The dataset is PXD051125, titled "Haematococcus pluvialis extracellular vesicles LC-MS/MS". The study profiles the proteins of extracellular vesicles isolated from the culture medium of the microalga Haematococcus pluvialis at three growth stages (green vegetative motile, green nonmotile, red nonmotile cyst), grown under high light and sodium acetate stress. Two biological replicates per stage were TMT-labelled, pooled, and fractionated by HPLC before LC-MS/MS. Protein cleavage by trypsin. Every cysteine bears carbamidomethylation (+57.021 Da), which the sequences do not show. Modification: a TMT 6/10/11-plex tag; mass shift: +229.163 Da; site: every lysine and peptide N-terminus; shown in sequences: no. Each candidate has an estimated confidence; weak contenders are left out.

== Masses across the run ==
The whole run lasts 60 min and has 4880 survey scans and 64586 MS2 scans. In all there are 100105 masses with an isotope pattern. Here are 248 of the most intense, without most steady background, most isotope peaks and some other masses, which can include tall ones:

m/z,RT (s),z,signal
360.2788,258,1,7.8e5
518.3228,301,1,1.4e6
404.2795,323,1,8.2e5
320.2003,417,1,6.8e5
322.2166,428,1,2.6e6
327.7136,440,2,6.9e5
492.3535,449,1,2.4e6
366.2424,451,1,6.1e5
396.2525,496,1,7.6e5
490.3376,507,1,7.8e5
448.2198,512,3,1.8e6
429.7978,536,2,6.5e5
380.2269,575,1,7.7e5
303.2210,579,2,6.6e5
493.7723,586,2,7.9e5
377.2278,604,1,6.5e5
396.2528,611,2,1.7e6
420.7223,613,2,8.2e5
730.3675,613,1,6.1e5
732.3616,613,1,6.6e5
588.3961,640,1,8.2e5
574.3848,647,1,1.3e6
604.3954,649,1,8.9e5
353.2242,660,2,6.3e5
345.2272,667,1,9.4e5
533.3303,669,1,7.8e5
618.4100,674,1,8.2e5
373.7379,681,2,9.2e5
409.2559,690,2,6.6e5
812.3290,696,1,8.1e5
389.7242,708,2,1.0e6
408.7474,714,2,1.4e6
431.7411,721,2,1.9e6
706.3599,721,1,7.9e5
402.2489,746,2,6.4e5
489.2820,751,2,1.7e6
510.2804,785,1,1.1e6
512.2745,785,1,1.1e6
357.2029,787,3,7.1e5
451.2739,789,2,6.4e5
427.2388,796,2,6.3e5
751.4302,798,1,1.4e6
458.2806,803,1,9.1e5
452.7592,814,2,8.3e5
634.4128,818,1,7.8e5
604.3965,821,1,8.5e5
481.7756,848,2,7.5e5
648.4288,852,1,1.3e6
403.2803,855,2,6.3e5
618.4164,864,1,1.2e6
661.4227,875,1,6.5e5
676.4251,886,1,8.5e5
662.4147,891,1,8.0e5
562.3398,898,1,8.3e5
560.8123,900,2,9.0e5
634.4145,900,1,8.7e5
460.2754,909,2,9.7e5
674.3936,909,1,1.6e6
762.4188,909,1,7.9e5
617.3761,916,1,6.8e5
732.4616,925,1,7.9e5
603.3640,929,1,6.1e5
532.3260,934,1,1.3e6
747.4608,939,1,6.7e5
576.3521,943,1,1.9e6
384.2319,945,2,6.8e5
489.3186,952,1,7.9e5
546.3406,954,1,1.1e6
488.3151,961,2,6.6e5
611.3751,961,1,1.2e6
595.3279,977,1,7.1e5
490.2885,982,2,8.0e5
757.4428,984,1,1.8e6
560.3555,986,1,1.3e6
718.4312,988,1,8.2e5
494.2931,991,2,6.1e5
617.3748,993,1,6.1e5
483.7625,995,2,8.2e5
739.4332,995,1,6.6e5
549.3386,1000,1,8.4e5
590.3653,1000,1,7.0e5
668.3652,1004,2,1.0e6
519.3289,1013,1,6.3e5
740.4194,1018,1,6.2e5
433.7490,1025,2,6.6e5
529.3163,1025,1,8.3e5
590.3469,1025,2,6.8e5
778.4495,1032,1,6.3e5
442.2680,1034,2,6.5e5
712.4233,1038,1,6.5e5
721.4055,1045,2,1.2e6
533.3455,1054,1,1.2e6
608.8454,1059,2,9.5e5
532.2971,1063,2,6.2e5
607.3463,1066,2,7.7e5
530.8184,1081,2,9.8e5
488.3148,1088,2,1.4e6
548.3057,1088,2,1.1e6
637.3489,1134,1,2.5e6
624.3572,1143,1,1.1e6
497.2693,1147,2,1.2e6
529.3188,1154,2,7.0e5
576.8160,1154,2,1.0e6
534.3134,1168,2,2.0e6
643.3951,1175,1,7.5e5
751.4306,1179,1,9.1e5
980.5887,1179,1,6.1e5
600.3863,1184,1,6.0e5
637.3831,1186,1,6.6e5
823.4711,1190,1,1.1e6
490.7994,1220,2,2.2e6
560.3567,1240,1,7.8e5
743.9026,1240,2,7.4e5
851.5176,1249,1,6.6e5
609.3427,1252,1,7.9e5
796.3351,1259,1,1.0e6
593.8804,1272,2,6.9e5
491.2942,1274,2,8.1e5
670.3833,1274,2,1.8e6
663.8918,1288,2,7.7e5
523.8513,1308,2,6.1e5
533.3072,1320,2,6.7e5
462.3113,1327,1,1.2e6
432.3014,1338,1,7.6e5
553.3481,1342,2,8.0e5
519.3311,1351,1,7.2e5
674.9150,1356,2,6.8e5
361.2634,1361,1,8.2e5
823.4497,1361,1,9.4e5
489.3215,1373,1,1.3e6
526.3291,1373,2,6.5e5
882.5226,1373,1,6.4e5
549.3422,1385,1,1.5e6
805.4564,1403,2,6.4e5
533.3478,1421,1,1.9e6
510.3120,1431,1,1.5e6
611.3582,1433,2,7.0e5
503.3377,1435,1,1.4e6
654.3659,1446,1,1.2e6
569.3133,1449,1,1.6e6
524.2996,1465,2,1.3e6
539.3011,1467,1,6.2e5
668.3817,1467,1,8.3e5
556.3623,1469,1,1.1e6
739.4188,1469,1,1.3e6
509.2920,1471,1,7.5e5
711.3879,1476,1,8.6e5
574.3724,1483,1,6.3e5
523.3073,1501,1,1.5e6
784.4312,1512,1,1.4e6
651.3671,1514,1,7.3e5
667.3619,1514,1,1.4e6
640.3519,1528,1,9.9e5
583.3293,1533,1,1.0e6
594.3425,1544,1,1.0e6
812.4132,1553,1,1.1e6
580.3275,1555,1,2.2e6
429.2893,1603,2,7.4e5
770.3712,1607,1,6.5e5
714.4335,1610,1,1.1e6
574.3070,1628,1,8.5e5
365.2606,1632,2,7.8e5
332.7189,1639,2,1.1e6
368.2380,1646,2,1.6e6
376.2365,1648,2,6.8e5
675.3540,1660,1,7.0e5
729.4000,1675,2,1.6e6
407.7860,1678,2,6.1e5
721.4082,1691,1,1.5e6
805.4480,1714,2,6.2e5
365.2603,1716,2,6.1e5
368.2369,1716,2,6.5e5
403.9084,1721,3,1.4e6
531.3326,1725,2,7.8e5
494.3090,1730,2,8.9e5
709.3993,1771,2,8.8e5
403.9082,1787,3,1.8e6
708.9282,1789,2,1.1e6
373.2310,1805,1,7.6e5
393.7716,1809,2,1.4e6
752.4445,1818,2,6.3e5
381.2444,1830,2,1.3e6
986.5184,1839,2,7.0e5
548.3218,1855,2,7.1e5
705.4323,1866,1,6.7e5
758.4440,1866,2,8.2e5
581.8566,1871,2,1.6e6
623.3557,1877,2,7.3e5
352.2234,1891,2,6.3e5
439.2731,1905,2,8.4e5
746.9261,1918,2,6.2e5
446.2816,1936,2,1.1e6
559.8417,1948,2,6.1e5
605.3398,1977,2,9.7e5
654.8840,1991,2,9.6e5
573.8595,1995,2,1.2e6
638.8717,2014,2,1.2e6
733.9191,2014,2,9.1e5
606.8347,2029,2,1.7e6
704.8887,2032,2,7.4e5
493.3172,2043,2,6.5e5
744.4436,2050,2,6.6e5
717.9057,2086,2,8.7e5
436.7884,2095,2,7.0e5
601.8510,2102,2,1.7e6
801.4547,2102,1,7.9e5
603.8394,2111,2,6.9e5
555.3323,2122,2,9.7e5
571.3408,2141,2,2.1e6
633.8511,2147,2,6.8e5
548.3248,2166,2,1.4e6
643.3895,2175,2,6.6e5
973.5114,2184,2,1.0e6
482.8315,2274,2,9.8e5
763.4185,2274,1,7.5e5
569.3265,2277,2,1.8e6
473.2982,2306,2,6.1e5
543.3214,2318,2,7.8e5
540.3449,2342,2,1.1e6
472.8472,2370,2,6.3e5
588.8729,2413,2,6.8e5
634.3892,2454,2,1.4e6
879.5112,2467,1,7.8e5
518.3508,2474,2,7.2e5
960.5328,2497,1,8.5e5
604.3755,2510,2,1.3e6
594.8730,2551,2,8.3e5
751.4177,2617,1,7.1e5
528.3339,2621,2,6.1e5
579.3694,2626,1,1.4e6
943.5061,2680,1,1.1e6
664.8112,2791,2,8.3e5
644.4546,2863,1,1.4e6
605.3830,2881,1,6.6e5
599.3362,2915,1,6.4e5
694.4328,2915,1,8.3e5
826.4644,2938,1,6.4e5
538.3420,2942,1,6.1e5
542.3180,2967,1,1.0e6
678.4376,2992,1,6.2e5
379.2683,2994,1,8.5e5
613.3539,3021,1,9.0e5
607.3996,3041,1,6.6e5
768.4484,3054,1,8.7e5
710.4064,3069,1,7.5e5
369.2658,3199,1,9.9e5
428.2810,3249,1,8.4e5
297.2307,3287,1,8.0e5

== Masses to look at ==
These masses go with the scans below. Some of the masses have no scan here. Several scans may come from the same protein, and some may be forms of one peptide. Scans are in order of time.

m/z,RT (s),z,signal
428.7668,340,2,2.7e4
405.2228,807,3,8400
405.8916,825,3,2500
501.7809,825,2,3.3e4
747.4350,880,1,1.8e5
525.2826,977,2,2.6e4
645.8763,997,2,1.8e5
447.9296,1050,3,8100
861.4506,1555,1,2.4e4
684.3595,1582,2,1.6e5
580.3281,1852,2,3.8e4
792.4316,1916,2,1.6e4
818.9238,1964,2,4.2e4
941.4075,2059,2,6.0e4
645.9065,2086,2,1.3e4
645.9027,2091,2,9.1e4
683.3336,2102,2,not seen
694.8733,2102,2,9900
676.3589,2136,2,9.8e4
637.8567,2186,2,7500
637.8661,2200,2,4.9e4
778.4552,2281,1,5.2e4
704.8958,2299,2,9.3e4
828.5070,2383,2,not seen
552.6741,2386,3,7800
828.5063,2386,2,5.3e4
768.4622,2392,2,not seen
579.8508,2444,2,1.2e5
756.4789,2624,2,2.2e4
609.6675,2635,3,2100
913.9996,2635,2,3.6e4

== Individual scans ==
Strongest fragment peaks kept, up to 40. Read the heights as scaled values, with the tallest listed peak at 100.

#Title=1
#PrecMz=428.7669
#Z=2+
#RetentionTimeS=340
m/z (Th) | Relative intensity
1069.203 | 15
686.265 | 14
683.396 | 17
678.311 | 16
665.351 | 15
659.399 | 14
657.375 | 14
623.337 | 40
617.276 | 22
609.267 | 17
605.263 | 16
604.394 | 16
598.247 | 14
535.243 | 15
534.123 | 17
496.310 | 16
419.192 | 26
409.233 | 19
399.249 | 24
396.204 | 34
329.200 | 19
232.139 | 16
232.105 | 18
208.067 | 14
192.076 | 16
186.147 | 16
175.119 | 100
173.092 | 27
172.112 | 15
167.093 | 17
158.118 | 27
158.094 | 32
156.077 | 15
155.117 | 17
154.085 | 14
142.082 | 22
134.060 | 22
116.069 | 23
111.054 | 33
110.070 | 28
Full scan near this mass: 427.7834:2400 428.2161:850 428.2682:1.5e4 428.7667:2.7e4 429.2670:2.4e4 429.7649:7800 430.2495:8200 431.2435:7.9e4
Peak annotations: nothing assigned
Top candidate: none found

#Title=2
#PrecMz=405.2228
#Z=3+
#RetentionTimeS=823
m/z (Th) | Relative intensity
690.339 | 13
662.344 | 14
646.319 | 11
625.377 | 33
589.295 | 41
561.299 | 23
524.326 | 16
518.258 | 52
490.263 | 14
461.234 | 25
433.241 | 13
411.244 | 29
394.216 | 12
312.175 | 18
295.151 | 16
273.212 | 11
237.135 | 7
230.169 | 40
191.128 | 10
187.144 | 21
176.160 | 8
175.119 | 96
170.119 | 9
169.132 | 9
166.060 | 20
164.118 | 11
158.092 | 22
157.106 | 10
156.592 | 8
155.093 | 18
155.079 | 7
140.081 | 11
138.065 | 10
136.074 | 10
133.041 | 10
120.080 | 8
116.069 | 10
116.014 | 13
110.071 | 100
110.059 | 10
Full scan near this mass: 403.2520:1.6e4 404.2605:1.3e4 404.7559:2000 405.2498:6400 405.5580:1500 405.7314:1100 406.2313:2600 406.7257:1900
Peak annotations:
* 175.119 = y1
* 312.175 = y2
* 156.592 = y2²⁺
* 411.244 = y3
* 524.326 = y4
* 625.377 = y5
* 461.234 = b2
* 518.258 = b3
* 589.295 = b4
* 690.339 = b5
* 157.106 = y1-H2O
* 158.092 = y1-NH3
* 295.151 = y2-NH3
* 394.216 = y3-NH3
* 273.212 = a1
* 433.241 = a2
* 490.263 = a3
* 561.299 = a4
* 662.344 = a5
* 237.135 = internal VH
* 110.071 = imm H
* 133.041 = imm C(cam)
* 230.169 = whole tag
Top candidate: ACGATIVHR
Est. probability: 90%
Also possible: none in contention
Source protein: CCT-gamma (HaLaN_02255, A0A699YKG8, Haematococcus lacustris)

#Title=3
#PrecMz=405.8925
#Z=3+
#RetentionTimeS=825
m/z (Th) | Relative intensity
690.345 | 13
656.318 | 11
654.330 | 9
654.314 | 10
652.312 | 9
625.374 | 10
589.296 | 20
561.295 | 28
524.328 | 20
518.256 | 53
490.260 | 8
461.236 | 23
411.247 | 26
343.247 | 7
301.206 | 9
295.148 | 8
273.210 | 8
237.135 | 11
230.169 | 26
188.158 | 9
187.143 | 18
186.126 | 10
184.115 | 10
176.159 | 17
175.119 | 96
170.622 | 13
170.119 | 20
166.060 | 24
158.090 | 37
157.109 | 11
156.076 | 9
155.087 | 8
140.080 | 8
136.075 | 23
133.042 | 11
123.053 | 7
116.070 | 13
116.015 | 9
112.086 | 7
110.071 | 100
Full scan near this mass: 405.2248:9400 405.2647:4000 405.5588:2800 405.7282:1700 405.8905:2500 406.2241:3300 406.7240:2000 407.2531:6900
Peak annotations:
* 175.119 = y1
* 411.247 = y3
* 524.328 = y4
* 625.374 = y5
* 301.206 = b1
* 461.236 = b2
* 518.256 = b3
* 589.296 = b4
* 690.345 = b5
* 157.109 = y1-H2O
* 158.090 = y1-NH3
* 295.148 = y2-NH3
* 273.210 = a1
* 490.260 = a3
* 561.295 = a4
* 237.135 = internal VH
* 110.071 = imm H
* 112.086 = imm R-NH3
* 133.042 = imm C(cam)
* 230.169 = whole tag
Top candidate: ACGATIVHR picked at isotope +2
Est. probability: 99%
Also possible: none in contention
Source protein: CCT-gamma (HaLaN_02255, A0A699YKG8, Haematococcus lacustris)

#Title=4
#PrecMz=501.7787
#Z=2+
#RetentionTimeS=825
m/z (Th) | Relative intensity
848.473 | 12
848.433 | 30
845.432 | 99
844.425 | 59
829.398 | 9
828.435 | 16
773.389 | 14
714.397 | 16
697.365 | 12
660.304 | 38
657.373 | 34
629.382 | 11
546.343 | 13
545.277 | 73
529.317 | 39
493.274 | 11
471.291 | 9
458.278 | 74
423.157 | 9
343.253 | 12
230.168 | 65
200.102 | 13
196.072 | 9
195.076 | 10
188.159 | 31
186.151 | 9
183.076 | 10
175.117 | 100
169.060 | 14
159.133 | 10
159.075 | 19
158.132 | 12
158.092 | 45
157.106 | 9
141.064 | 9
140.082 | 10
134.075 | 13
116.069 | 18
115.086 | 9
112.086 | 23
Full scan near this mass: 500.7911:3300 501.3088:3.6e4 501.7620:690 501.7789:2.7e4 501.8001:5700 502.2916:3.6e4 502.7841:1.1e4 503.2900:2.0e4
Peak annotations:
* 175.117 = y1
* 545.277 = y5
* 660.304 = y6
* 343.253 = b1
* 458.278 = b2
* 529.317 = b3
* 657.373 = b4
* 714.397 = b5
* 828.435 = b6
* 157.106 = y1-H2O
* 158.092 = y1-NH3
* 697.365 = b5-NH3
* 629.382 = a4
* 200.102 = internal AQ
* 112.086 = imm R-NH3
* 230.168 = whole tag
Top candidate: LDAQGNR
Est. probability: 85%
Also possible: none in contention
Source protein: Uncharacterized protein LOC107419784 (HaLaN_24604, A0A699ZUT9, Haematococcus lacustris)

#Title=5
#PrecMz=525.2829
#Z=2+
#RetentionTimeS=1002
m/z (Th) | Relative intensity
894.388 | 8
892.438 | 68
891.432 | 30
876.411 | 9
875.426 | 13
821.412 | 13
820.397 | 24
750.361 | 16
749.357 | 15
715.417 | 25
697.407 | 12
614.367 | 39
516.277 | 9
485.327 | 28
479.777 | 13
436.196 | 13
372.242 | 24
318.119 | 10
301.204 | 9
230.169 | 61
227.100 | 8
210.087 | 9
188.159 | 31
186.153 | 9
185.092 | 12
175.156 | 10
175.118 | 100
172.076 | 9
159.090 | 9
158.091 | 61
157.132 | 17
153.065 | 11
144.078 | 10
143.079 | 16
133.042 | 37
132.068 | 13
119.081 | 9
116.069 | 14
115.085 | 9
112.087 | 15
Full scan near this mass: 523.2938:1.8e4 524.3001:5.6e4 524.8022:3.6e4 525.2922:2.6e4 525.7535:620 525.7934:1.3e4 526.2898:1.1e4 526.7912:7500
Peak annotations:
* 175.118 = y1
* 436.196 = y3
* 749.357 = y6
* 301.204 = b1
* 372.242 = b2
* 485.327 = b3
* 614.367 = b4
* 715.417 = b5
* 158.091 = y1-NH3
* 318.119 = y2-NH3
* 697.407 = b5-H2O
* 516.277 = precursor-H2O²⁺
* 112.087 = imm R-NH3
* 133.042 = imm C(cam)
* 230.169 = whole tag
Top candidate: AALETCR
Est. probability: 80%
Also possible: none in contention
Source protein: Calcium-transporting ATPase (HaLaN_14253, A0A699Z831, Haematococcus lacustris), if the peptide is right

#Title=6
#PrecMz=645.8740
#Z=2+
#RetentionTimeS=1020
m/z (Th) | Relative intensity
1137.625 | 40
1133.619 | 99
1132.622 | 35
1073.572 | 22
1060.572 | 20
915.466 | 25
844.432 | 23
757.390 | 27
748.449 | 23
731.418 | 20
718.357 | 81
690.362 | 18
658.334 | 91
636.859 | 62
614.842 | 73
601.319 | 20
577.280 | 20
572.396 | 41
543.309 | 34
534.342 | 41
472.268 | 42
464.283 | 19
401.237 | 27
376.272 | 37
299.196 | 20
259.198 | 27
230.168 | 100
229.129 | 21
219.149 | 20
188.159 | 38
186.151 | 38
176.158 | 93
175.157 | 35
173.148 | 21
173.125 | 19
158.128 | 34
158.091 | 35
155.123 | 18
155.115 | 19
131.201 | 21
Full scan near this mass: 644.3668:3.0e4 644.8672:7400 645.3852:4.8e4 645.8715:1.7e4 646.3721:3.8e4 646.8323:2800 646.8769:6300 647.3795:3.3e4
Peak annotations:
* 376.272 = y1
* 534.342 = y3
* 748.449 = y5
* 401.237 = b2
* 472.268 = b3
* 543.309 = b4
* 658.334 = b5
* 757.390 = b6
* 844.432 = b7
* 915.466 = b8
* 731.418 = y5-NH3
* 259.198 = a1
* 636.859 = precursor-H2O²⁺
* 230.168 = whole tag
Top candidate: GNAADVSAK
Est. probability: 99%
Also possible: none in contention
Source protein: DUF647-domain-containing protein (HaLaN_32166, A0A6A0AM61, Haematococcus lacustris)

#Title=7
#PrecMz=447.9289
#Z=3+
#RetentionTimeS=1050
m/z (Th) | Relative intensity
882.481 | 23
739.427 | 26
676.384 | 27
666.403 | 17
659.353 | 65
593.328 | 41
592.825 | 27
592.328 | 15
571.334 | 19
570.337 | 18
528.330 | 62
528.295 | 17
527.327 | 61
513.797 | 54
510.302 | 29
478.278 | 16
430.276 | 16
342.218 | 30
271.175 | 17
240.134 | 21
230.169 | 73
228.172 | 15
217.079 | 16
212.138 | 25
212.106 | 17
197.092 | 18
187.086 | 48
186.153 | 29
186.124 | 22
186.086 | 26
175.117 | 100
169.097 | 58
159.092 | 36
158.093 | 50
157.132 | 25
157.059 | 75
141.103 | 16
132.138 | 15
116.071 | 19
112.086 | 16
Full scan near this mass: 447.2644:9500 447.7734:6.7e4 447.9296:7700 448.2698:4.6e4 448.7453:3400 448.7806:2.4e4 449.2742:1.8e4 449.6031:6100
Peak annotations:
* 175.117 = y1
* 430.276 = y4
* 527.327 = y5
* 342.218 = y6²⁺
* 659.353 = b4
* 158.093 = y1-NH3
* 271.175 = y2-NH3
* 510.302 = y5-NH3
* 666.403 = y6-NH3
* 882.481 = y8-NH3
* 240.134 = internal PAA
* 112.086 = imm R-NH3
* 230.169 = whole tag
Top candidate: NVTDRPAALR
Est. probability: 80%
Also possible: none in contention
Source protein: 2-methoxy-6-polyprenyl-1,4-benzoquinol methylase, mitochondrial (COQ5, A0A699ZDA8, Haematococcus lacustris), if the peptide is right

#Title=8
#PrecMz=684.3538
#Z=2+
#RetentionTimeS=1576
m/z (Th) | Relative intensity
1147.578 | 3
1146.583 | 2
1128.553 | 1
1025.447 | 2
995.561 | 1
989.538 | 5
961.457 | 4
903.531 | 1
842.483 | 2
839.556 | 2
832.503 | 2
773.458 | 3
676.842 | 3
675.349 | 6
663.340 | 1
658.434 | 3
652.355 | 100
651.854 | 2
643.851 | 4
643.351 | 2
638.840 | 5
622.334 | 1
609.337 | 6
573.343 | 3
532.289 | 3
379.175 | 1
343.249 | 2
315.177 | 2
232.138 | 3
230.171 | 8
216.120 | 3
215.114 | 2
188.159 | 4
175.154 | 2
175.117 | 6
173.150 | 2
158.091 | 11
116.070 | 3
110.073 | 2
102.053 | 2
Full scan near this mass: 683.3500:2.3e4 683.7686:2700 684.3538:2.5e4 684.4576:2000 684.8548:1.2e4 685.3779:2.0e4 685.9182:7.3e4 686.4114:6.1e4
Peak annotations:
* 175.117 = y1
* 232.138 = y2
* 379.175 = y3
* 1025.447 = y9
* 343.249 = b1
* 573.343 = b3
* 773.458 = b5
* 989.538 = b7
* 158.091 = y1-NH3
* 215.114 = y2-NH3
* 315.177 = y3-CH4SO
* 961.457 = y9-CH4SO
* 842.483 = b6-H2O
* 652.355 = precursor-CH4SO²⁺
* 675.349 = precursor-H2O²⁺
* 102.053 = imm E
* 230.171 = whole tag
Top candidate: LTEISSEM(ox)GR
Est. probability: 99%
Also possible: none in contention
Source protein: HMG box domain-containing protein (HaLaN_31954, A0A6A0AJN6, Haematococcus lacustris)

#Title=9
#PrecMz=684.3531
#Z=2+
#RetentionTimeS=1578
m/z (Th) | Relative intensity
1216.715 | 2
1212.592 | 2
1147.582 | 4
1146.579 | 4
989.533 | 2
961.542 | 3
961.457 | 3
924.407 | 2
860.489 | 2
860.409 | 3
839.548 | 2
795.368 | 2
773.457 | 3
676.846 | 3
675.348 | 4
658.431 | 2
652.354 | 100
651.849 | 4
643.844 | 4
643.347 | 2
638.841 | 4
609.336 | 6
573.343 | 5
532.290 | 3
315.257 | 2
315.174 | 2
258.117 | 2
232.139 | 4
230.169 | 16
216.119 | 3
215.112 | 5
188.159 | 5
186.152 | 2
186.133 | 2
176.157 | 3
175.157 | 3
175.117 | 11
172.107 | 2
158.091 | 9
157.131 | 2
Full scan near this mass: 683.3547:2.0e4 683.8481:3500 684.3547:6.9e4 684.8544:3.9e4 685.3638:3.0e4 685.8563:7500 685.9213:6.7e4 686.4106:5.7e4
Same precursor as scan 8 and at about the same time. Recurring here: that scan's b3, b5, b7, y1 and y2.
Peak annotations:
* 175.117 = y1
* 232.139 = y2
* 795.368 = y7
* 924.407 = y8
* 573.343 = b3
* 773.457 = b5
* 860.489 = b6
* 989.533 = b7
* 158.091 = y1-NH3
* 215.112 = y2-NH3
* 315.174 = y3-CH4SO
* 860.409 = y8-CH4SO
* 961.457 = y9-CH4SO
* 315.257 = a1
* 961.542 = a7
* 652.354 = precursor-CH4SO²⁺
* 675.348 = precursor-H2O²⁺
* 230.169 = whole tag
Top candidate: LTEISSEM(ox)GR
Est. probability: 99%
Also possible: none in contention
Source protein: HMG box domain-containing protein (HaLaN_31954, A0A6A0AJN6, Haematococcus lacustris)

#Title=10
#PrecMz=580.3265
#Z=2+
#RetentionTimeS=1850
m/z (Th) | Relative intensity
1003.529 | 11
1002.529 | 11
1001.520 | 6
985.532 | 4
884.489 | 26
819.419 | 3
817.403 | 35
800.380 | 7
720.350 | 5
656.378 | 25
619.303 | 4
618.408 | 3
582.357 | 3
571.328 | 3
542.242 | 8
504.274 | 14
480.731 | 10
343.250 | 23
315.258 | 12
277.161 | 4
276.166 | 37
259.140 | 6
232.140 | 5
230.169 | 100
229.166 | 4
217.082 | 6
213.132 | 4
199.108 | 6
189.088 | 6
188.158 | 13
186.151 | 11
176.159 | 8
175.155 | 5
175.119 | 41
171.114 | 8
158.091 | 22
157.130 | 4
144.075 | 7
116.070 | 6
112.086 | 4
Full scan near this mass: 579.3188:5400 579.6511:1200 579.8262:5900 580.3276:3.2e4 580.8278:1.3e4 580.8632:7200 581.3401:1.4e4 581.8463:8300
Peak annotations:
* 175.119 = y1
* 276.166 = y2
* 504.274 = y4
* 619.303 = y5
* 720.350 = y6
* 817.403 = y7
* 343.250 = b1
* 656.378 = b4
* 884.489 = b6
* 985.532 = b7
* 158.091 = y1-NH3
* 259.140 = y2-NH3
* 800.380 = y7-NH3
* 315.258 = a1
* 571.328 = precursor-H2O²⁺
* 171.114 = internal PT-CO
* 189.088 = internal TD-CO
* 199.108 = internal PT
* 217.082 = internal TD
* 542.242 = internal PTDLD
* 112.086 = imm R-NH3
* 230.169 = whole tag
Top candidate: IPTDLDTR
Est. probability: 95%
Also possible: none in contention
Source protein: PDEase domain-containing protein (HaLaN_31253, A0A6A0AIH9, Haematococcus lacustris)

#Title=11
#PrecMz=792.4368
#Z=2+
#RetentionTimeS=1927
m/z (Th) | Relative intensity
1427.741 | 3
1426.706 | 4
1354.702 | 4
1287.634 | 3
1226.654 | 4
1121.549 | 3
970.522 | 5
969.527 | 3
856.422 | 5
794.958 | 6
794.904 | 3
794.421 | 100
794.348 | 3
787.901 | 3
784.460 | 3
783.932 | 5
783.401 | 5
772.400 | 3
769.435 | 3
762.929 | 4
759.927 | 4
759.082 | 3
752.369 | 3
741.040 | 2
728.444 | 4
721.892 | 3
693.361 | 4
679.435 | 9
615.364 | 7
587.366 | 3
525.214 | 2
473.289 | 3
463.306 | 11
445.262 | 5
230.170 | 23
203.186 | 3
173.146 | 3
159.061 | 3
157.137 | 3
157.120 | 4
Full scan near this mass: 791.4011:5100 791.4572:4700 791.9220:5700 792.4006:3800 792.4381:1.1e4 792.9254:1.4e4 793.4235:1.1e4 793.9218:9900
Peak annotations:
* 463.306 = y2
* 693.361 = y4
* 856.422 = y5
* 969.527 = y6
* 1226.654 = y9
* 445.262 = b2
* 615.364 = b4
* 728.444 = b5
* 1121.549 = b8
* 587.366 = a4
* 783.932 = precursor-NH3²⁺
* 230.170 = whole tag
Top candidate: QSGLLYDDSK
Est. probability: 99%
Also possible: none in contention
Source protein: LisH domain-containing protein (HaLaN_14306, A0A699ZP15, Haematococcus lacustris)

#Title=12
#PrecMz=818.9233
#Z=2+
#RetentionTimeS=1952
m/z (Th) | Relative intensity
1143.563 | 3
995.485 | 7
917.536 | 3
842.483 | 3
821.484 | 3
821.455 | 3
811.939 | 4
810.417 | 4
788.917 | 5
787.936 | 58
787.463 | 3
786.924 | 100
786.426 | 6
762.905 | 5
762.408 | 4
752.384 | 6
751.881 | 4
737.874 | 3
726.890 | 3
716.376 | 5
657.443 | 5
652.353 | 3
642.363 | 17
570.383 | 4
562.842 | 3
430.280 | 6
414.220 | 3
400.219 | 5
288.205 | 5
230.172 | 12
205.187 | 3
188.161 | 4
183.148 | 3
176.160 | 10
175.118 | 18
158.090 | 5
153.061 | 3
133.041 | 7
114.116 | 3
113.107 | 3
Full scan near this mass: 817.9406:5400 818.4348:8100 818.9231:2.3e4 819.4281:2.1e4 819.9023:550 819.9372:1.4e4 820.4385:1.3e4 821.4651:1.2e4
Peak annotations:
* 175.118 = y1
* 288.205 = y2
* 995.485 = y9
* 430.280 = b2
* 642.363 = b4
* 158.090 = y1-NH3
* 400.219 = y3-NH3
* 716.376 = y6-H2O
* 1143.563 = y11-CH4SO
* 786.924 = precursor-CH4SO²⁺
* 810.417 = precursor-NH3²⁺
Top candidate: SLPDSSSGM(ox)LELR
Est. probability: 65%
Also possible: none in contention
Source protein: Carotenoid oxygenase (HaLaN_13711, A0A699ZD92, Haematococcus lacustris), if the peptide is right

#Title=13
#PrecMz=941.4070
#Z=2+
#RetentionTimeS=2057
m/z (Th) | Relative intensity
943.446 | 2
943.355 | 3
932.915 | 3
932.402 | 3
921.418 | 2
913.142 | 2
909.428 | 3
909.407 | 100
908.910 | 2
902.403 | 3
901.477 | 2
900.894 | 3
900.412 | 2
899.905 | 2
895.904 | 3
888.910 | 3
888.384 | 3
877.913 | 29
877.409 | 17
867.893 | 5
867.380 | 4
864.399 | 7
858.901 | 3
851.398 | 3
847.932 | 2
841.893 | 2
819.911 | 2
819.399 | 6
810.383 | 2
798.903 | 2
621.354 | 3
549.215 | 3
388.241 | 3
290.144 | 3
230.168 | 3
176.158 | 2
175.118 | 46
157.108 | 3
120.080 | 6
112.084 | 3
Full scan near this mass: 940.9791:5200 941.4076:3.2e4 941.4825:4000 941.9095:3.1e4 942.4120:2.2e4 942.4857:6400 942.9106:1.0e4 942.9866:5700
Peak annotations:
* 175.118 = y1
* 290.144 = y2
* 388.241 = b2
* 157.108 = y1-H2O
* 909.407 = precursor-CH4SO²⁺
* 932.402 = precursor-H2O²⁺
* 932.915 = precursor-NH3²⁺
* 120.080 = imm F
* 230.168 = whole tag
Top candidate: GTNFCM(ox)M(ox)NVFEDR
Est. probability: 90%
Also possible: none in contention
Source protein: Probable N-acetyl-gamma-glutamyl-phosphate reductase, chloroplastic (HaLaN_18194, A0A699ZY96, Haematococcus lacustris)

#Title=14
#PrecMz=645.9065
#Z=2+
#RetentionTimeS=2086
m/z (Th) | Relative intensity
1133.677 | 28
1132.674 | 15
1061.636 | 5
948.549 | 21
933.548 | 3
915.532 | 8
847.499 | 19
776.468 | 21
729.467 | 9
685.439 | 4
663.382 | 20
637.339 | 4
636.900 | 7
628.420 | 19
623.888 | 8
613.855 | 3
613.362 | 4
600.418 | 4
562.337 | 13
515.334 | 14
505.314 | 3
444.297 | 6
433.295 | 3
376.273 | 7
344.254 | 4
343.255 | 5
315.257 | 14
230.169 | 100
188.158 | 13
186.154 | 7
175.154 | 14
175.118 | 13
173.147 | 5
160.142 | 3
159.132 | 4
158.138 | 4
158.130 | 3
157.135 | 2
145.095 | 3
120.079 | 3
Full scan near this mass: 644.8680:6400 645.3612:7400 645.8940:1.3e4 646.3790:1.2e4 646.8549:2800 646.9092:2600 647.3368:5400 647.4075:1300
Peak annotations:
* 376.273 = y1
* 505.314 = y2
* 562.337 = y3
* 663.382 = y4
* 776.468 = y5
* 847.499 = y6
* 948.549 = y7
* 343.255 = b1
* 444.297 = b2
* 515.334 = b3
* 628.420 = b4
* 729.467 = b5
* 915.532 = b7
* 315.257 = a1
* 636.900 = precursor-H2O²⁺
* 230.169 = whole tag
Top candidate: ITALTGEK
Est. probability: 99%
Also possible: none in contention
Source protein: Probable N-acetyl-gamma-glutamyl-phosphate reductase, chloroplastic (HaLaN_18194, A0A699ZY96, Haematococcus lacustris)

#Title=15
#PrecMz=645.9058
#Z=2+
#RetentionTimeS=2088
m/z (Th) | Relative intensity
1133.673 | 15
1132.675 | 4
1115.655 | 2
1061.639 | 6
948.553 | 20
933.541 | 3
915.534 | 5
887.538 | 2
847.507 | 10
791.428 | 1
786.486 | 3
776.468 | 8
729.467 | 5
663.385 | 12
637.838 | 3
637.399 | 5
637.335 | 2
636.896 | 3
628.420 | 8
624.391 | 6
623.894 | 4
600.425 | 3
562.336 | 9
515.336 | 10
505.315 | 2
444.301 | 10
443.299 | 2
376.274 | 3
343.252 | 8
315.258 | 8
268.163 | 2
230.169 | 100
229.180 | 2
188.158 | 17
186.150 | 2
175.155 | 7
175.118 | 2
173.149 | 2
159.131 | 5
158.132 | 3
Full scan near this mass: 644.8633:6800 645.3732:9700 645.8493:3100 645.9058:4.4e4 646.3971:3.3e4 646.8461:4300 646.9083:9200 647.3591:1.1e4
The same precursor as scan 14 and at about the same time. Recurring here: that scan's b7, y1, y2, y3, y4, y5, y6 and y7.
Peak annotations:
* 376.274 = y1
* 505.315 = y2
* 562.336 = y3
* 663.385 = y4
* 776.468 = y5
* 847.507 = y6
* 948.553 = y7
* 343.252 = b1
* 444.301 = b2
* 515.336 = b3
* 628.420 = b4
* 729.467 = b5
* 786.486 = b6
* 915.534 = b7
* 315.258 = a1
* 600.425 = a4
* 887.538 = a7
* 636.896 = precursor-H2O²⁺
* 230.169 = whole tag
Top candidate: ITALTGEK
Est. probability: 99%
Also possible: none in contention
Source protein: Probable N-acetyl-gamma-glutamyl-phosphate reductase, chloroplastic (HaLaN_18194, A0A699ZY96, Haematococcus lacustris)

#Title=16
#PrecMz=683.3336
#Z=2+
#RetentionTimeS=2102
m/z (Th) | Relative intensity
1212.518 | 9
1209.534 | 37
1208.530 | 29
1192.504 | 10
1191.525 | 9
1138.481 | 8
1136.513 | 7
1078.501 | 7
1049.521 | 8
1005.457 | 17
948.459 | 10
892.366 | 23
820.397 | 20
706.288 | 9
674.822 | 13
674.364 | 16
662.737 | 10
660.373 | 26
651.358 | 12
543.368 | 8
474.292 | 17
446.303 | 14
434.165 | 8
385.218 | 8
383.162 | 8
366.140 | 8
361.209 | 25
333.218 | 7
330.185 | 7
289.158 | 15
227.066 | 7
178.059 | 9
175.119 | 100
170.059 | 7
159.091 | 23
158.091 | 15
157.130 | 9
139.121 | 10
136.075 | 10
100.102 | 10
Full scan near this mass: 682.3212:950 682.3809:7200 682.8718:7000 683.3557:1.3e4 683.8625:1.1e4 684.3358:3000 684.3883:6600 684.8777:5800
Peak annotations:
* 175.119 = y1
* 289.158 = y2
* 706.288 = y5
* 892.366 = y6
* 1005.457 = y7
* 361.209 = b1
* 474.292 = b2
* 660.373 = b3
* 820.397 = b4
* 948.459 = b5
* 1191.525 = b7
* 158.091 = y1-NH3
* 333.218 = a1
* 446.303 = a2
* 674.822 = precursor-NH3²⁺
* 159.091 = imm W
Top candidate: MIWCQENR
Est. probability: 99%
Also possible: none in contention
Source protein: HMG box domain-containing protein (HaLaN_31954, A0A6A0AJN6, Haematococcus lacustris)

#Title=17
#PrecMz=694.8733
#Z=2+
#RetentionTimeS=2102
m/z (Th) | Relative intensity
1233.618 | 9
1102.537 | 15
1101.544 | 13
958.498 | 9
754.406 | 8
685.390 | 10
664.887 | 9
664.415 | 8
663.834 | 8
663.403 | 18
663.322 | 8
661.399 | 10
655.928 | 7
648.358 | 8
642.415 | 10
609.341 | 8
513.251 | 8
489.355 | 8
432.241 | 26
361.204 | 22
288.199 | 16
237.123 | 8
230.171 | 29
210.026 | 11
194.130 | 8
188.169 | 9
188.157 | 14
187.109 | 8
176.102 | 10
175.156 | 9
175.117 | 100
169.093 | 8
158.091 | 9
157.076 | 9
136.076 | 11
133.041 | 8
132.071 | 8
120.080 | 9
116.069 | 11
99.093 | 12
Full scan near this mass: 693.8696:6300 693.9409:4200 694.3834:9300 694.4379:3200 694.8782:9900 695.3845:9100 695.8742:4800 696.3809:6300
Peak annotations:
* 175.117 = y1
* 288.199 = y2
* 361.204 = b1
* 432.241 = b2
* 685.390 = b5
* 1101.544 = b9
* 158.091 = y1-NH3
* 754.406 = b6-H2O
Top candidate: MAPGVSVDDLR
Est. probability: 80%
Also possible: none in contention
Source protein: Probable N-acetyl-gamma-glutamyl-phosphate reductase, chloroplastic (HaLaN_18194, A0A699ZY96, Haematococcus lacustris), if the peptide is right

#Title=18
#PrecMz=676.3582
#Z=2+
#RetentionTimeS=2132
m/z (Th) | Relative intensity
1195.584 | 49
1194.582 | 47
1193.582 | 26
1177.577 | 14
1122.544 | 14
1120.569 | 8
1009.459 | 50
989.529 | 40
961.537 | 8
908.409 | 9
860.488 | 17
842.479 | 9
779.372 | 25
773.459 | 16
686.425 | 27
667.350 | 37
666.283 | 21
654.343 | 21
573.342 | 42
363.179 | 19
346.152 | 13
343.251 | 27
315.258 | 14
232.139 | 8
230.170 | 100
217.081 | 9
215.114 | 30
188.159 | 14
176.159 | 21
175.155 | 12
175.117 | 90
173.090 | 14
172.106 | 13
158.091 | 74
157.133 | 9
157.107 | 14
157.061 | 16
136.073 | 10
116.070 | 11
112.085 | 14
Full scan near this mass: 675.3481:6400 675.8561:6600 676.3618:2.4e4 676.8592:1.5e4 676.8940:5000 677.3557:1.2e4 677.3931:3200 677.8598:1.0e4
Against scan 9, this peptide measures about 15.99 Da lighter. The peaks in common include scan 9's b3, b5, b6, b7, y1 and y2. Shifted by that mass: scan 9's y7 to 779.372, y8 to 908.409.
Peak annotations:
* 175.117 = y1
* 232.139 = y2
* 363.179 = y3
* 666.283 = y6
* 779.372 = y7
* 908.409 = y8
* 1009.459 = y9
* 343.251 = b1
* 573.342 = b3
* 686.425 = b4
* 773.459 = b5
* 860.488 = b6
* 989.529 = b7
* 1120.569 = b8
* 157.107 = y1-H2O
* 158.091 = y1-NH3
* 215.114 = y2-NH3
* 346.152 = y3-NH3
* 842.479 = b6-H2O
* 315.258 = a1
* 961.537 = a7
* 667.350 = precursor-H2O²⁺
* 217.081 = internal SE
* 112.085 = imm R-NH3
* 230.170 = whole tag
Top candidate: LTEISSEMGR
Est. probability: 99%
Also possible: none in contention
Source protein: HMG box domain-containing protein (HaLaN_31954, A0A6A0AJN6, Haematococcus lacustris)

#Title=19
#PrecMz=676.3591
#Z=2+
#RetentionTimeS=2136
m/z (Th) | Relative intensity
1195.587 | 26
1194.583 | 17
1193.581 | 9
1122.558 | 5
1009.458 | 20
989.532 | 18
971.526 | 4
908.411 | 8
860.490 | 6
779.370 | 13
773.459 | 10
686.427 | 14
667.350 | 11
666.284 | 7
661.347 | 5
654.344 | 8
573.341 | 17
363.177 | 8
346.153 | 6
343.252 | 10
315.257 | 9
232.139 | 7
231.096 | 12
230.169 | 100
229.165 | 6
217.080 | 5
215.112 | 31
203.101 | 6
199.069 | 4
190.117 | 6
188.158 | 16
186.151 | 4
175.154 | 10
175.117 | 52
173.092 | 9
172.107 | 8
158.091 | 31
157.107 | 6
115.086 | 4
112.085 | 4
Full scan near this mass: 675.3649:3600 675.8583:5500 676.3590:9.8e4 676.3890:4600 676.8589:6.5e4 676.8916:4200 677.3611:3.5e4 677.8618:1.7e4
Same precursor as scan 18 and at about the same time. Shared peaks include that scan's b7, y1, y2, y3, y6, y7, y8 and y9.
Peak annotations:
* 175.117 = y1
* 232.139 = y2
* 363.177 = y3
* 666.284 = y6
* 779.370 = y7
* 908.411 = y8
* 1009.458 = y9
* 343.252 = b1
* 573.341 = b3
* 686.427 = b4
* 773.459 = b5
* 860.490 = b6
* 989.532 = b7
* 157.107 = y1-H2O
* 158.091 = y1-NH3
* 215.112 = y2-NH3
* 346.153 = y3-NH3
* 971.526 = b7-H2O
* 315.257 = a1
* 667.350 = precursor-H2O²⁺
* 199.069 = internal SE-H2O
* 203.101 = internal TE-CO
* 217.080 = internal SE
* 231.096 = internal TE
* 112.085 = imm R-NH3
* 230.169 = whole tag
Top candidate: LTEISSEMGR
Est. probability: 99%
Also possible: none in contention
Source protein: HMG box domain-containing protein (HaLaN_31954, A0A6A0AJN6, Haematococcus lacustris)

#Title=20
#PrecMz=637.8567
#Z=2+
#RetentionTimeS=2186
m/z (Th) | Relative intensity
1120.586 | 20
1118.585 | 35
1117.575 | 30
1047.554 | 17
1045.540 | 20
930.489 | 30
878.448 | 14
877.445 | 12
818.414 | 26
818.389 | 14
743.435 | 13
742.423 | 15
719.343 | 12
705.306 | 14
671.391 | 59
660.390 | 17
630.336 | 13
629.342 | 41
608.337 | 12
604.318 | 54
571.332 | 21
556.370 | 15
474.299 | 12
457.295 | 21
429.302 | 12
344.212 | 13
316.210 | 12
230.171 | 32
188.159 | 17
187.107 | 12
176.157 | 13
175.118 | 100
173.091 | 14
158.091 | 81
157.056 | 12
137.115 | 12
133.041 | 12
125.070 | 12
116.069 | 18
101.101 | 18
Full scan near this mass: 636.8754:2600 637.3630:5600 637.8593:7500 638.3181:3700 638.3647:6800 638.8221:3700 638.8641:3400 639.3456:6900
Peak annotations:
* 175.118 = y1
* 604.318 = y6
* 719.343 = y7
* 818.414 = y8
* 344.212 = b1
* 457.295 = b2
* 556.370 = b3
* 671.391 = b4
* 742.423 = b5
* 930.489 = b7
* 158.091 = y1-NH3
* 429.302 = a2
* 629.342 = precursor-NH3²⁺
* 230.171 = whole tag
Top candidate: NLVDAMGVAR
Est. probability: 99%
Also possible: none in contention
Source protein: CCT-gamma (HaLaN_02255, A0A699YKG8, Haematococcus lacustris)

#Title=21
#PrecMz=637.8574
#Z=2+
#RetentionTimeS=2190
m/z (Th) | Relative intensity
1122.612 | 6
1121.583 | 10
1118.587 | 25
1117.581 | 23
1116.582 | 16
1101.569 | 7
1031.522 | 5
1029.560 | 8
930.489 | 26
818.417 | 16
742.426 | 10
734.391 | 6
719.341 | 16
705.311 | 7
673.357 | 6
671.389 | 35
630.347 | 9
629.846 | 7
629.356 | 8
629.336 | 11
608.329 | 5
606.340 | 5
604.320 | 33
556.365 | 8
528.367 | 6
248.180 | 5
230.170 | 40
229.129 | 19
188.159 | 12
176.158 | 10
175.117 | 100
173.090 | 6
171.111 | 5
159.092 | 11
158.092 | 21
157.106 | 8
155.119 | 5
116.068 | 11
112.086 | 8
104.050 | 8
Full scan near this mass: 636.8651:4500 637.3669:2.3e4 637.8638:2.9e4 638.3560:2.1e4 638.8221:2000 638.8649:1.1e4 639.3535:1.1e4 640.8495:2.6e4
The same precursor as scan 20 and at about the same time. The peaks in common include that scan's b3, b4, b5, b7, y1, y6, y7 and y8.
Peak annotations:
* 175.117 = y1
* 604.320 = y6
* 719.341 = y7
* 818.417 = y8
* 556.365 = b3
* 671.389 = b4
* 742.426 = b5
* 930.489 = b7
* 1029.560 = b8
* 157.106 = y1-H2O
* 158.092 = y1-NH3
* 229.129 = y2-NH3
* 528.367 = a3
* 629.336 = precursor-NH3²⁺
* 171.111 = internal VA
* 104.050 = imm M
* 112.086 = imm R-NH3
* 230.170 = whole tag
Top candidate: NLVDAMGVAR
Est. probability: 99%
Also possible: none in contention
Source protein: CCT-gamma (HaLaN_02255, A0A699YKG8, Haematococcus lacustris)

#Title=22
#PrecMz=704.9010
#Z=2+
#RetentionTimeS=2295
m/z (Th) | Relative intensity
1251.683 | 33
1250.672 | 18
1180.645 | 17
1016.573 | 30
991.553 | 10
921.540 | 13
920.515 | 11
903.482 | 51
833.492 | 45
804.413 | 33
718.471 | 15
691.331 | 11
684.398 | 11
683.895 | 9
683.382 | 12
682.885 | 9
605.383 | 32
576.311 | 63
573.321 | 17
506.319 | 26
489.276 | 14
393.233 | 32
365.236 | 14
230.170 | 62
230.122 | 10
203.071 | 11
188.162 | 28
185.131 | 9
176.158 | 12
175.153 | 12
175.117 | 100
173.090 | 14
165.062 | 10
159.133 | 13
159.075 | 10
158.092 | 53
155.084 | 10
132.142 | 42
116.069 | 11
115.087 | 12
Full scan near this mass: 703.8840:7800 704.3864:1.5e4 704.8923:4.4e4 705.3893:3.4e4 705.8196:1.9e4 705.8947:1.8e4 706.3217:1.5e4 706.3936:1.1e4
Peak annotations:
* 175.117 = y1
* 489.276 = y5
* 576.311 = y6
* 691.331 = y7
* 804.413 = y8
* 903.482 = y9
* 1016.573 = y10
* 393.233 = b1
* 506.319 = b2
* 605.383 = b3
* 718.471 = b4
* 833.492 = b5
* 920.515 = b6
* 991.553 = b7
* 158.092 = y1-NH3
* 365.236 = a1
* 159.075 = internal SA
* 173.090 = internal AT
* 230.170 = whole tag
Top candidate: YLVLDSATAAR
Est. probability: 99%
Also possible: none in contention
Source protein: Carotenoid oxygenase (HaLaN_13711, A0A699ZD92, Haematococcus lacustris)

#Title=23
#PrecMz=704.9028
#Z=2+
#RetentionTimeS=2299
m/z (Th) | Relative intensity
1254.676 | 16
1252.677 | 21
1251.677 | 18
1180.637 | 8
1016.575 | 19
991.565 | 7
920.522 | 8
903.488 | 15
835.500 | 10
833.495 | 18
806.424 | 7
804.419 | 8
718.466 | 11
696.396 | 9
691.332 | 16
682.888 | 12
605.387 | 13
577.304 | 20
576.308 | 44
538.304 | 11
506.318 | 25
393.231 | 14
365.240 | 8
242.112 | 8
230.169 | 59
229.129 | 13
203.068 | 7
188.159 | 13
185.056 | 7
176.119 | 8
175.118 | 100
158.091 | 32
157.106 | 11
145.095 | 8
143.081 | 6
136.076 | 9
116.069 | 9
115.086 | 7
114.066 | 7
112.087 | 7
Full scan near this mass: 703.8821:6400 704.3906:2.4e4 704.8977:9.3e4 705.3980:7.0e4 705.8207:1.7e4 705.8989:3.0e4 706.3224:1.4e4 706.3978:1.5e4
The same precursor as scan 22 and at about the same time. The peaks in common include that scan's b6, b7, y1, y6, y7, y8, y9 and y10.
Peak annotations:
* 175.118 = y1
* 576.308 = y6
* 691.332 = y7
* 804.419 = y8
* 903.488 = y9
* 1016.575 = y10
* 393.231 = b1
* 506.318 = b2
* 605.387 = b3
* 718.466 = b4
* 833.495 = b5
* 920.522 = b6
* 991.565 = b7
* 157.106 = y1-H2O
* 158.091 = y1-NH3
* 229.129 = y2-NH3
* 365.240 = a1
* 696.396 = precursor-NH3²⁺
* 115.086 = internal AA-CO
* 143.081 = internal AA
* 185.056 = internal DS-H2O
* 203.068 = internal DS
* 112.087 = imm R-NH3
* 136.076 = imm Y
* 230.169 = whole tag
Top candidate: YLVLDSATAAR
Est. probability: 99%
Also possible: none in contention
Source protein: Carotenoid oxygenase (HaLaN_13711, A0A699ZD92, Haematococcus lacustris)

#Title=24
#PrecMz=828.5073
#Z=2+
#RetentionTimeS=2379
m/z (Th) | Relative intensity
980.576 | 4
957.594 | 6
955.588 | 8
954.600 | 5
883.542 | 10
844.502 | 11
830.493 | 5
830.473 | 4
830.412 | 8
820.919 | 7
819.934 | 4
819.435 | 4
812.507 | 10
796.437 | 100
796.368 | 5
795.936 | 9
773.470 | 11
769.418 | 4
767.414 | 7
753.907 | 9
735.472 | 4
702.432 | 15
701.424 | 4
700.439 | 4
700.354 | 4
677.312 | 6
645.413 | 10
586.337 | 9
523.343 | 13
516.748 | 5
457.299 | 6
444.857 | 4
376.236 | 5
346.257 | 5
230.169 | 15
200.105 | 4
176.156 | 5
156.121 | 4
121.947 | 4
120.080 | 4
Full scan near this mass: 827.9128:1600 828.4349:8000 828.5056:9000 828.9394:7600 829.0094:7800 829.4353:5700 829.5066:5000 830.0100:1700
Peak annotations:
* 645.413 = y4
* 702.432 = y5
* 773.470 = y6
* 844.502 = y7
* 957.594 = y8
* 457.299 = b3
* 586.337 = b4
* 812.507 = b6
* 883.542 = b7
* 230.169 = whole tag
Top candidate: AGVELLAAGPTAK
Est. probability: 99%
Also possible: none in contention
Source protein: eIF-3-epsilon (HaLaN_22809, A0A699ZYV4, Haematococcus lacustris)

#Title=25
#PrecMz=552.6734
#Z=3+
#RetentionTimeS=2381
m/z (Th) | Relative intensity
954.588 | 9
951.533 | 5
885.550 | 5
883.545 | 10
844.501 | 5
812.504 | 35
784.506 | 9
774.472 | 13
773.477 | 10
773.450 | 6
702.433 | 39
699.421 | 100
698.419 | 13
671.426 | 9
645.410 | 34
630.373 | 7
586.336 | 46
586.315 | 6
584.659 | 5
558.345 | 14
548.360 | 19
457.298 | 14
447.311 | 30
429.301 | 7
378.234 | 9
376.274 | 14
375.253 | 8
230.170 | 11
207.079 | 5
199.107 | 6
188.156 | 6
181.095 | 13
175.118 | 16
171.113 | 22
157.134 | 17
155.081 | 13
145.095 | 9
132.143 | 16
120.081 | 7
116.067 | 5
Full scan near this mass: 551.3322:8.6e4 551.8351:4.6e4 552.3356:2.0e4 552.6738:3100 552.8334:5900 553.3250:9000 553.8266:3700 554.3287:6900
The same neutral mass as scan 24, in a different charge state and at about the same time. Shared peaks include scan 24's b3, b4, b6, b7, y4, y5, y6 and y7.
Peak annotations:
* 376.274 = y1
* 447.311 = y2
* 548.360 = y3
* 645.410 = y4
* 702.433 = y5
* 773.477 = y6
* 844.501 = y7
* 457.298 = b3
* 586.336 = b4
* 699.421 = b5
* 812.504 = b6
* 883.545 = b7
* 954.588 = b8
* 378.234 = y6-H2O²⁺
* 429.301 = a3
* 558.345 = a4
* 671.426 = a5
* 784.506 = a6
* 155.081 = internal GP
* 171.113 = internal PT-CO
* 181.095 = internal PT-H2O
* 199.107 = internal PT
* 230.170 = whole tag
Top candidate: AGVELLAAGPTAK
Est. probability: 99%
Also possible: none in contention
Source protein: eIF-3-epsilon (HaLaN_22809, A0A699ZYV4, Haematococcus lacustris)

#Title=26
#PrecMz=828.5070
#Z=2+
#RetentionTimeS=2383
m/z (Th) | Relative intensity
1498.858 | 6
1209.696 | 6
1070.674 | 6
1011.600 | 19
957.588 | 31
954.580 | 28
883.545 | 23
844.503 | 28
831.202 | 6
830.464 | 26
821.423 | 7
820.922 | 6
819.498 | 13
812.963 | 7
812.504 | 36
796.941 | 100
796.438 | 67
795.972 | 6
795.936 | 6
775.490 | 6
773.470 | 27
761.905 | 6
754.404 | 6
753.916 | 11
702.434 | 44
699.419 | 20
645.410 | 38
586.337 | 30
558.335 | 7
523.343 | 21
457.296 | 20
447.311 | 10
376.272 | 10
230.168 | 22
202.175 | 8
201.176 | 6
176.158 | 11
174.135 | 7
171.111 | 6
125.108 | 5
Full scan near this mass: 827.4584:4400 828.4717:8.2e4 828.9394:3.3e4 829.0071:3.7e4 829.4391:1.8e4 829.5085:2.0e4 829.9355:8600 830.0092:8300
Same precursor as scan 24 and at about the same time. Recurring here: scan 24's b4, b6, b7, y4, y5, y6, y7 and y8.
Peak annotations:
* 376.272 = y1
* 447.311 = y2
* 645.410 = y4
* 702.434 = y5
* 773.470 = y6
* 844.503 = y7
* 957.588 = y8
* 1070.674 = y9
* 457.296 = b3
* 586.337 = b4
* 699.419 = b5
* 812.504 = b6
* 883.545 = b7
* 954.580 = b8
* 1011.600 = b9
* 1209.696 = b11
* 819.498 = precursor-H2O²⁺
* 230.168 = whole tag
Top candidate: AGVELLAAGPTAK
Est. probability: 99%
Also possible: none in contention
Source protein: eIF-3-epsilon (HaLaN_22809, A0A699ZYV4, Haematococcus lacustris)

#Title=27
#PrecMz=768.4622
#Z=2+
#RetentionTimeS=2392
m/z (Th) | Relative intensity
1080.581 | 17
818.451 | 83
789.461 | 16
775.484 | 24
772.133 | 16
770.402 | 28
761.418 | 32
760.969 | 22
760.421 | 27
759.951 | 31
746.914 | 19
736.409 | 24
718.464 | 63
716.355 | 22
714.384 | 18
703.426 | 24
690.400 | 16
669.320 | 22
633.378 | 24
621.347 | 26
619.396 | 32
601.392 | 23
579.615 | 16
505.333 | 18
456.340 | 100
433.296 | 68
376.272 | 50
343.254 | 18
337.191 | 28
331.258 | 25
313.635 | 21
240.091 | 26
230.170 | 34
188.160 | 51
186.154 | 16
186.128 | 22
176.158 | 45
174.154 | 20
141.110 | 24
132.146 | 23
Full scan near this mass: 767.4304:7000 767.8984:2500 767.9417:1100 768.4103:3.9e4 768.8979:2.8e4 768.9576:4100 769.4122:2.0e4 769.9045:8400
Peak annotations:
* 376.272 = y1
* 433.296 = y2
* 633.378 = y4
* 761.418 = y5
* 818.451 = y6
* 1080.581 = y8
* 343.254 = b1
* 456.340 = b2
* 619.396 = b3
* 718.464 = b4
* 775.484 = b5
* 601.392 = b3-H2O
* 759.951 = precursor-NH3²⁺
* 230.170 = whole tag
Top candidate: LLYVGQEAGK
Est. probability: 99%
Also possible: none in contention
Source protein: RNA helicase (HaLaN_24260, A0A6A0A158, Haematococcus lacustris)

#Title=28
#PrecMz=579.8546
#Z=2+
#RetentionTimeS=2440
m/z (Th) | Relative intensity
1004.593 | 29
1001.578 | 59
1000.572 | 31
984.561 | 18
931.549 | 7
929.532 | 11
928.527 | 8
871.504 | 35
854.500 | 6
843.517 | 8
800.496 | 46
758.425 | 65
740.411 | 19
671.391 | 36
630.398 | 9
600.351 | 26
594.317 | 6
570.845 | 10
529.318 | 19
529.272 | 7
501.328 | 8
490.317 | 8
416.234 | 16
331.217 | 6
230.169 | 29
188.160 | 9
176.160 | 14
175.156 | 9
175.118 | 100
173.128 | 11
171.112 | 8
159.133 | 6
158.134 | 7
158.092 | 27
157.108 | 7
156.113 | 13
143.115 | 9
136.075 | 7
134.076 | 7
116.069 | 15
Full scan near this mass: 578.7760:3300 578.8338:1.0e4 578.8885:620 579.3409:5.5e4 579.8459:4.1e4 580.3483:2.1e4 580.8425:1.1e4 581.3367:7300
Peak annotations:
* 175.118 = y1
* 630.398 = y6
* 800.496 = y8
* 416.234 = b2
* 529.318 = b3
* 600.351 = b4
* 671.391 = b5
* 758.425 = b6
* 871.504 = b7
* 157.108 = y1-H2O
* 158.092 = y1-NH3
* 740.411 = b6-H2O
* 331.217 = a1
* 501.328 = a3
* 570.845 = precursor-H2O²⁺
* 171.112 = internal GL
* 230.169 = whole tag
Top candidate: EGLAASLLR
Est. probability: 99%
Also possible: none in contention
Source protein: eIF-3-epsilon (HaLaN_22809, A0A699ZYV4, Haematococcus lacustris)

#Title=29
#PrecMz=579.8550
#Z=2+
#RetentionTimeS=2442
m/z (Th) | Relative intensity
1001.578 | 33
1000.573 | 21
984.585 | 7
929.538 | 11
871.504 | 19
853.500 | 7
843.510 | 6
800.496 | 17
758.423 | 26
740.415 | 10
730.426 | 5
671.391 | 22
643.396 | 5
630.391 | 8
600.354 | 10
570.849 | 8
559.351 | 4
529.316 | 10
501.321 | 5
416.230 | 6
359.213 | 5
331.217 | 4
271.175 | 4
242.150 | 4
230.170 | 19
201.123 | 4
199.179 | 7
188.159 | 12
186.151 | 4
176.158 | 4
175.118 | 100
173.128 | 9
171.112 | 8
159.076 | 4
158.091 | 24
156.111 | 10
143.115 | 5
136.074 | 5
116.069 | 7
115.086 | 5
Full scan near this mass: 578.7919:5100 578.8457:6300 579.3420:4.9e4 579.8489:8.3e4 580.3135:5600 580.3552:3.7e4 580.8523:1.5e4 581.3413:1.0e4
The same precursor as scan 28 and at about the same time. Recurring here: scan 28's b3, b4, b5, b6, b7, y1, y6 and y8.
Peak annotations:
* 175.118 = y1
* 559.351 = y5
* 630.391 = y6
* 800.496 = y8
* 359.213 = b1
* 416.230 = b2
* 529.316 = b3
* 600.354 = b4
* 671.391 = b5
* 758.423 = b6
* 871.504 = b7
* 984.585 = b8
* 158.091 = y1-NH3
* 271.175 = y2-NH3
* 740.415 = b6-H2O
* 853.500 = b7-H2O
* 331.217 = a1
* 501.321 = a3
* 643.396 = a5
* 730.426 = a6
* 843.510 = a7
* 570.849 = precursor-H2O²⁺
* 159.076 = internal AS
* 171.112 = internal GL
* 173.128 = internal SL-CO
* 201.123 = internal SL
* 242.150 = internal GLA
* 230.170 = whole tag
Top candidate: EGLAASLLR
Est. probability: 99%
Also possible: none in contention
Source protein: eIF-3-epsilon (HaLaN_22809, A0A699ZYV4, Haematococcus lacustris)

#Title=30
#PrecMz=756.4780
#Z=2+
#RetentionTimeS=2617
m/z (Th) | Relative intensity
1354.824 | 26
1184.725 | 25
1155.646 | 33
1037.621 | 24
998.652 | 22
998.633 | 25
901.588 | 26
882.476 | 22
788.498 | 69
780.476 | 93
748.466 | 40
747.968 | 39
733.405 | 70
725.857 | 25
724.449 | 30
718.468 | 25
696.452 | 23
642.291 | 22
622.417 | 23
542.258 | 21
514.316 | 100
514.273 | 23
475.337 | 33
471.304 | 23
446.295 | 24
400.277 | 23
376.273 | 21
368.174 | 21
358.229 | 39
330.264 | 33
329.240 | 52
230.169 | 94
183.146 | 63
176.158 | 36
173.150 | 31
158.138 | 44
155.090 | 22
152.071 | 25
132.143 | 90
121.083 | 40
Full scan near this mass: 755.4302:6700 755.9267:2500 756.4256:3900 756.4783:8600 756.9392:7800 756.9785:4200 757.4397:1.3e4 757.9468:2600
Peak annotations:
* 376.273 = y1
* 475.337 = y2
* 788.498 = y5
* 901.588 = y6
* 998.652 = y7
* 329.240 = b1
* 400.277 = b2
* 514.316 = b3
* 724.449 = b5
* 1037.621 = b8
* 747.968 = precursor-NH3²⁺
* 230.169 = whole tag
* 748.466 = precursor-NH3²⁺ iso1
Top candidate: VANPLALEVK
Est. probability: 99%
Also possible: none in contention
Source protein: Carotenoid oxygenase (HaLaN_13711, A0A699ZD92, Haematococcus lacustris)

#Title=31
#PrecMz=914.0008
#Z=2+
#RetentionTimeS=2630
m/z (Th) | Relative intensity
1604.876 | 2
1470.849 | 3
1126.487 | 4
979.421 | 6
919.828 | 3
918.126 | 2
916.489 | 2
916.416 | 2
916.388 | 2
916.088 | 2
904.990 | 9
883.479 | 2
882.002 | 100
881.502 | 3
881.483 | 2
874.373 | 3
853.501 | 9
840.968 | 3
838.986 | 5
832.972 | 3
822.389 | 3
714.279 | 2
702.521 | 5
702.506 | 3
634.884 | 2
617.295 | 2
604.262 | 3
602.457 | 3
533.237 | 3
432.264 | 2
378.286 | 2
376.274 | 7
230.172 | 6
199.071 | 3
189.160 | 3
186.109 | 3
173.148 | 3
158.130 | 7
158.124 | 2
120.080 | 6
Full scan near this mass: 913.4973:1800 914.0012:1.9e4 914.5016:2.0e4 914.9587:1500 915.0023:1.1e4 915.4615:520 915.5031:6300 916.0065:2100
Peak annotations:
* 376.274 = y1
* 979.421 = b6
* 1126.487 = b7
* 432.264 = a2
* 882.002 = precursor-CH4SO²⁺
* 904.990 = precursor-H2O²⁺
* 120.080 = imm F
* 230.172 = whole tag
Top candidate: TEM(ox)ENEFVLIK
Est. probability: 90%
Also possible: none in contention

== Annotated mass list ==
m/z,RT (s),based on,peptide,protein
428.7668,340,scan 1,unknown,-
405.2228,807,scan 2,ACGATIVHR,CCT-gamma (A0A699YKG8)
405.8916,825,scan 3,ACGATIVHR picked at isotope +2,CCT-gamma (A0A699YKG8)
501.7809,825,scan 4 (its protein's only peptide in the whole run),LDAQGNR,Uncharacterized protein LOC107419784 (A0A699ZUT9) (rests on one peptide)
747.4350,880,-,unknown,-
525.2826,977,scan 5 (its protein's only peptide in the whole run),AALETCR (uncertain),"Calcium-transporting ATPase (A0A699Z831), if the peptide is right (rests on one peptide)"
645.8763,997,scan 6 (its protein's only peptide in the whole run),GNAADVSAK,DUF647-domain-containing protein (A0A6A0AM61) (rests on one peptide)
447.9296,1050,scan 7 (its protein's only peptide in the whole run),NVTDRPAALR (uncertain),"COQ5, if the peptide is right (rests on one peptide)"
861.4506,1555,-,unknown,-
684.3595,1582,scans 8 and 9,LTEISSEM(ox)GR,HMG box domain-containing protein (A0A6A0AJN6)
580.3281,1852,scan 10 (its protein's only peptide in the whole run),IPTDLDTR,PDEase domain-containing protein (A0A6A0AIH9) (rests on one peptide)
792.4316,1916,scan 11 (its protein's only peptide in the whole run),QSGLLYDDSK,LisH domain-containing protein (A0A699ZP15) (rests on one peptide)
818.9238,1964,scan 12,SLPDSSSGM(ox)LELR (uncertain),"Carotenoid oxygenase (A0A699ZD92), if the peptide is right"
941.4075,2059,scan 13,GTNFCM(ox)M(ox)NVFEDR,"Probable N-acetyl-gamma-glutamyl-phosphate reductase, chloroplastic (A0A699ZY96)"
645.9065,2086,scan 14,ITALTGEK,"Probable N-acetyl-gamma-glutamyl-phosphate reductase, chloroplastic (A0A699ZY96)"
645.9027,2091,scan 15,ITALTGEK,"Probable N-acetyl-gamma-glutamyl-phosphate reductase, chloroplastic (A0A699ZY96)"
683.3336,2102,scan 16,MIWCQENR,HMG box domain-containing protein (A0A6A0AJN6)
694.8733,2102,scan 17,MAPGVSVDDLR (uncertain),"Probable N-acetyl-gamma-glutamyl-phosphate reductase, chloroplastic (A0A699ZY96), if the peptide is right"
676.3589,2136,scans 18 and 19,LTEISSEMGR,HMG box domain-containing protein (A0A6A0AJN6)
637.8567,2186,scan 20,NLVDAMGVAR,CCT-gamma (A0A699YKG8)
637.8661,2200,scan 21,NLVDAMGVAR,CCT-gamma (A0A699YKG8)
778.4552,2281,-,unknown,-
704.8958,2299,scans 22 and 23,YLVLDSATAAR,Carotenoid oxygenase (A0A699ZD92)
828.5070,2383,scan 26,AGVELLAAGPTAK,eIF-3-epsilon (A0A699ZYV4)
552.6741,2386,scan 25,AGVELLAAGPTAK,eIF-3-epsilon (A0A699ZYV4)
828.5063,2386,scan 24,AGVELLAAGPTAK,eIF-3-epsilon (A0A699ZYV4)
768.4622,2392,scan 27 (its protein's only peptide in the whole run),LLYVGQEAGK,RNA helicase (A0A6A0A158) (rests on one peptide)
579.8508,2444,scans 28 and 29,EGLAASLLR,eIF-3-epsilon (A0A699ZYV4)
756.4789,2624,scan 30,VANPLALEVK,Carotenoid oxygenase (A0A699ZD92)
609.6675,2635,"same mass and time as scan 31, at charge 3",TEM(ox)ENEFVLIK,-
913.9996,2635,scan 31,TEM(ox)ENEFVLIK,-

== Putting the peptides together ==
- Scans 2, 3, 20 and 21: 2 peptides of CCT-gamma (HaLaN_02255, A0A699YKG8, Haematococcus lacustris). These scans cover residues 49-57 and 113-122 of its 278 residues.
- Scans 8, 9, 16, 18 and 19: 2 peptides of HMG box domain-containing protein (HaLaN_31954, A0A6A0AJN6, Haematococcus lacustris). These scans cover residues 18-25 and 37-46 of its 81 residues.
- Scans 13, 14 and 15: 2 peptides of Probable N-acetyl-gamma-glutamyl-phosphate reductase, chloroplastic (HaLaN_18194, A0A699ZY96, Haematococcus lacustris). These scans cover residues 67-74 and 368-380 of its 425 residues. Scan 17 may belong here too.
- Scans 22, 23 and 30: 2 peptides of Carotenoid oxygenase (HaLaN_13711, A0A699ZD92, Haematococcus lacustris). These scans cover residues 67-76 and 282-292 of its 492 residues. Scan 12 may belong here too.
- Scans 24, 25, 26, 28 and 29: 2 peptides of eIF-3-epsilon (HaLaN_22809, A0A699ZYV4, Haematococcus lacustris). These scans cover residues 51-63 and 69-77 of its 146 residues.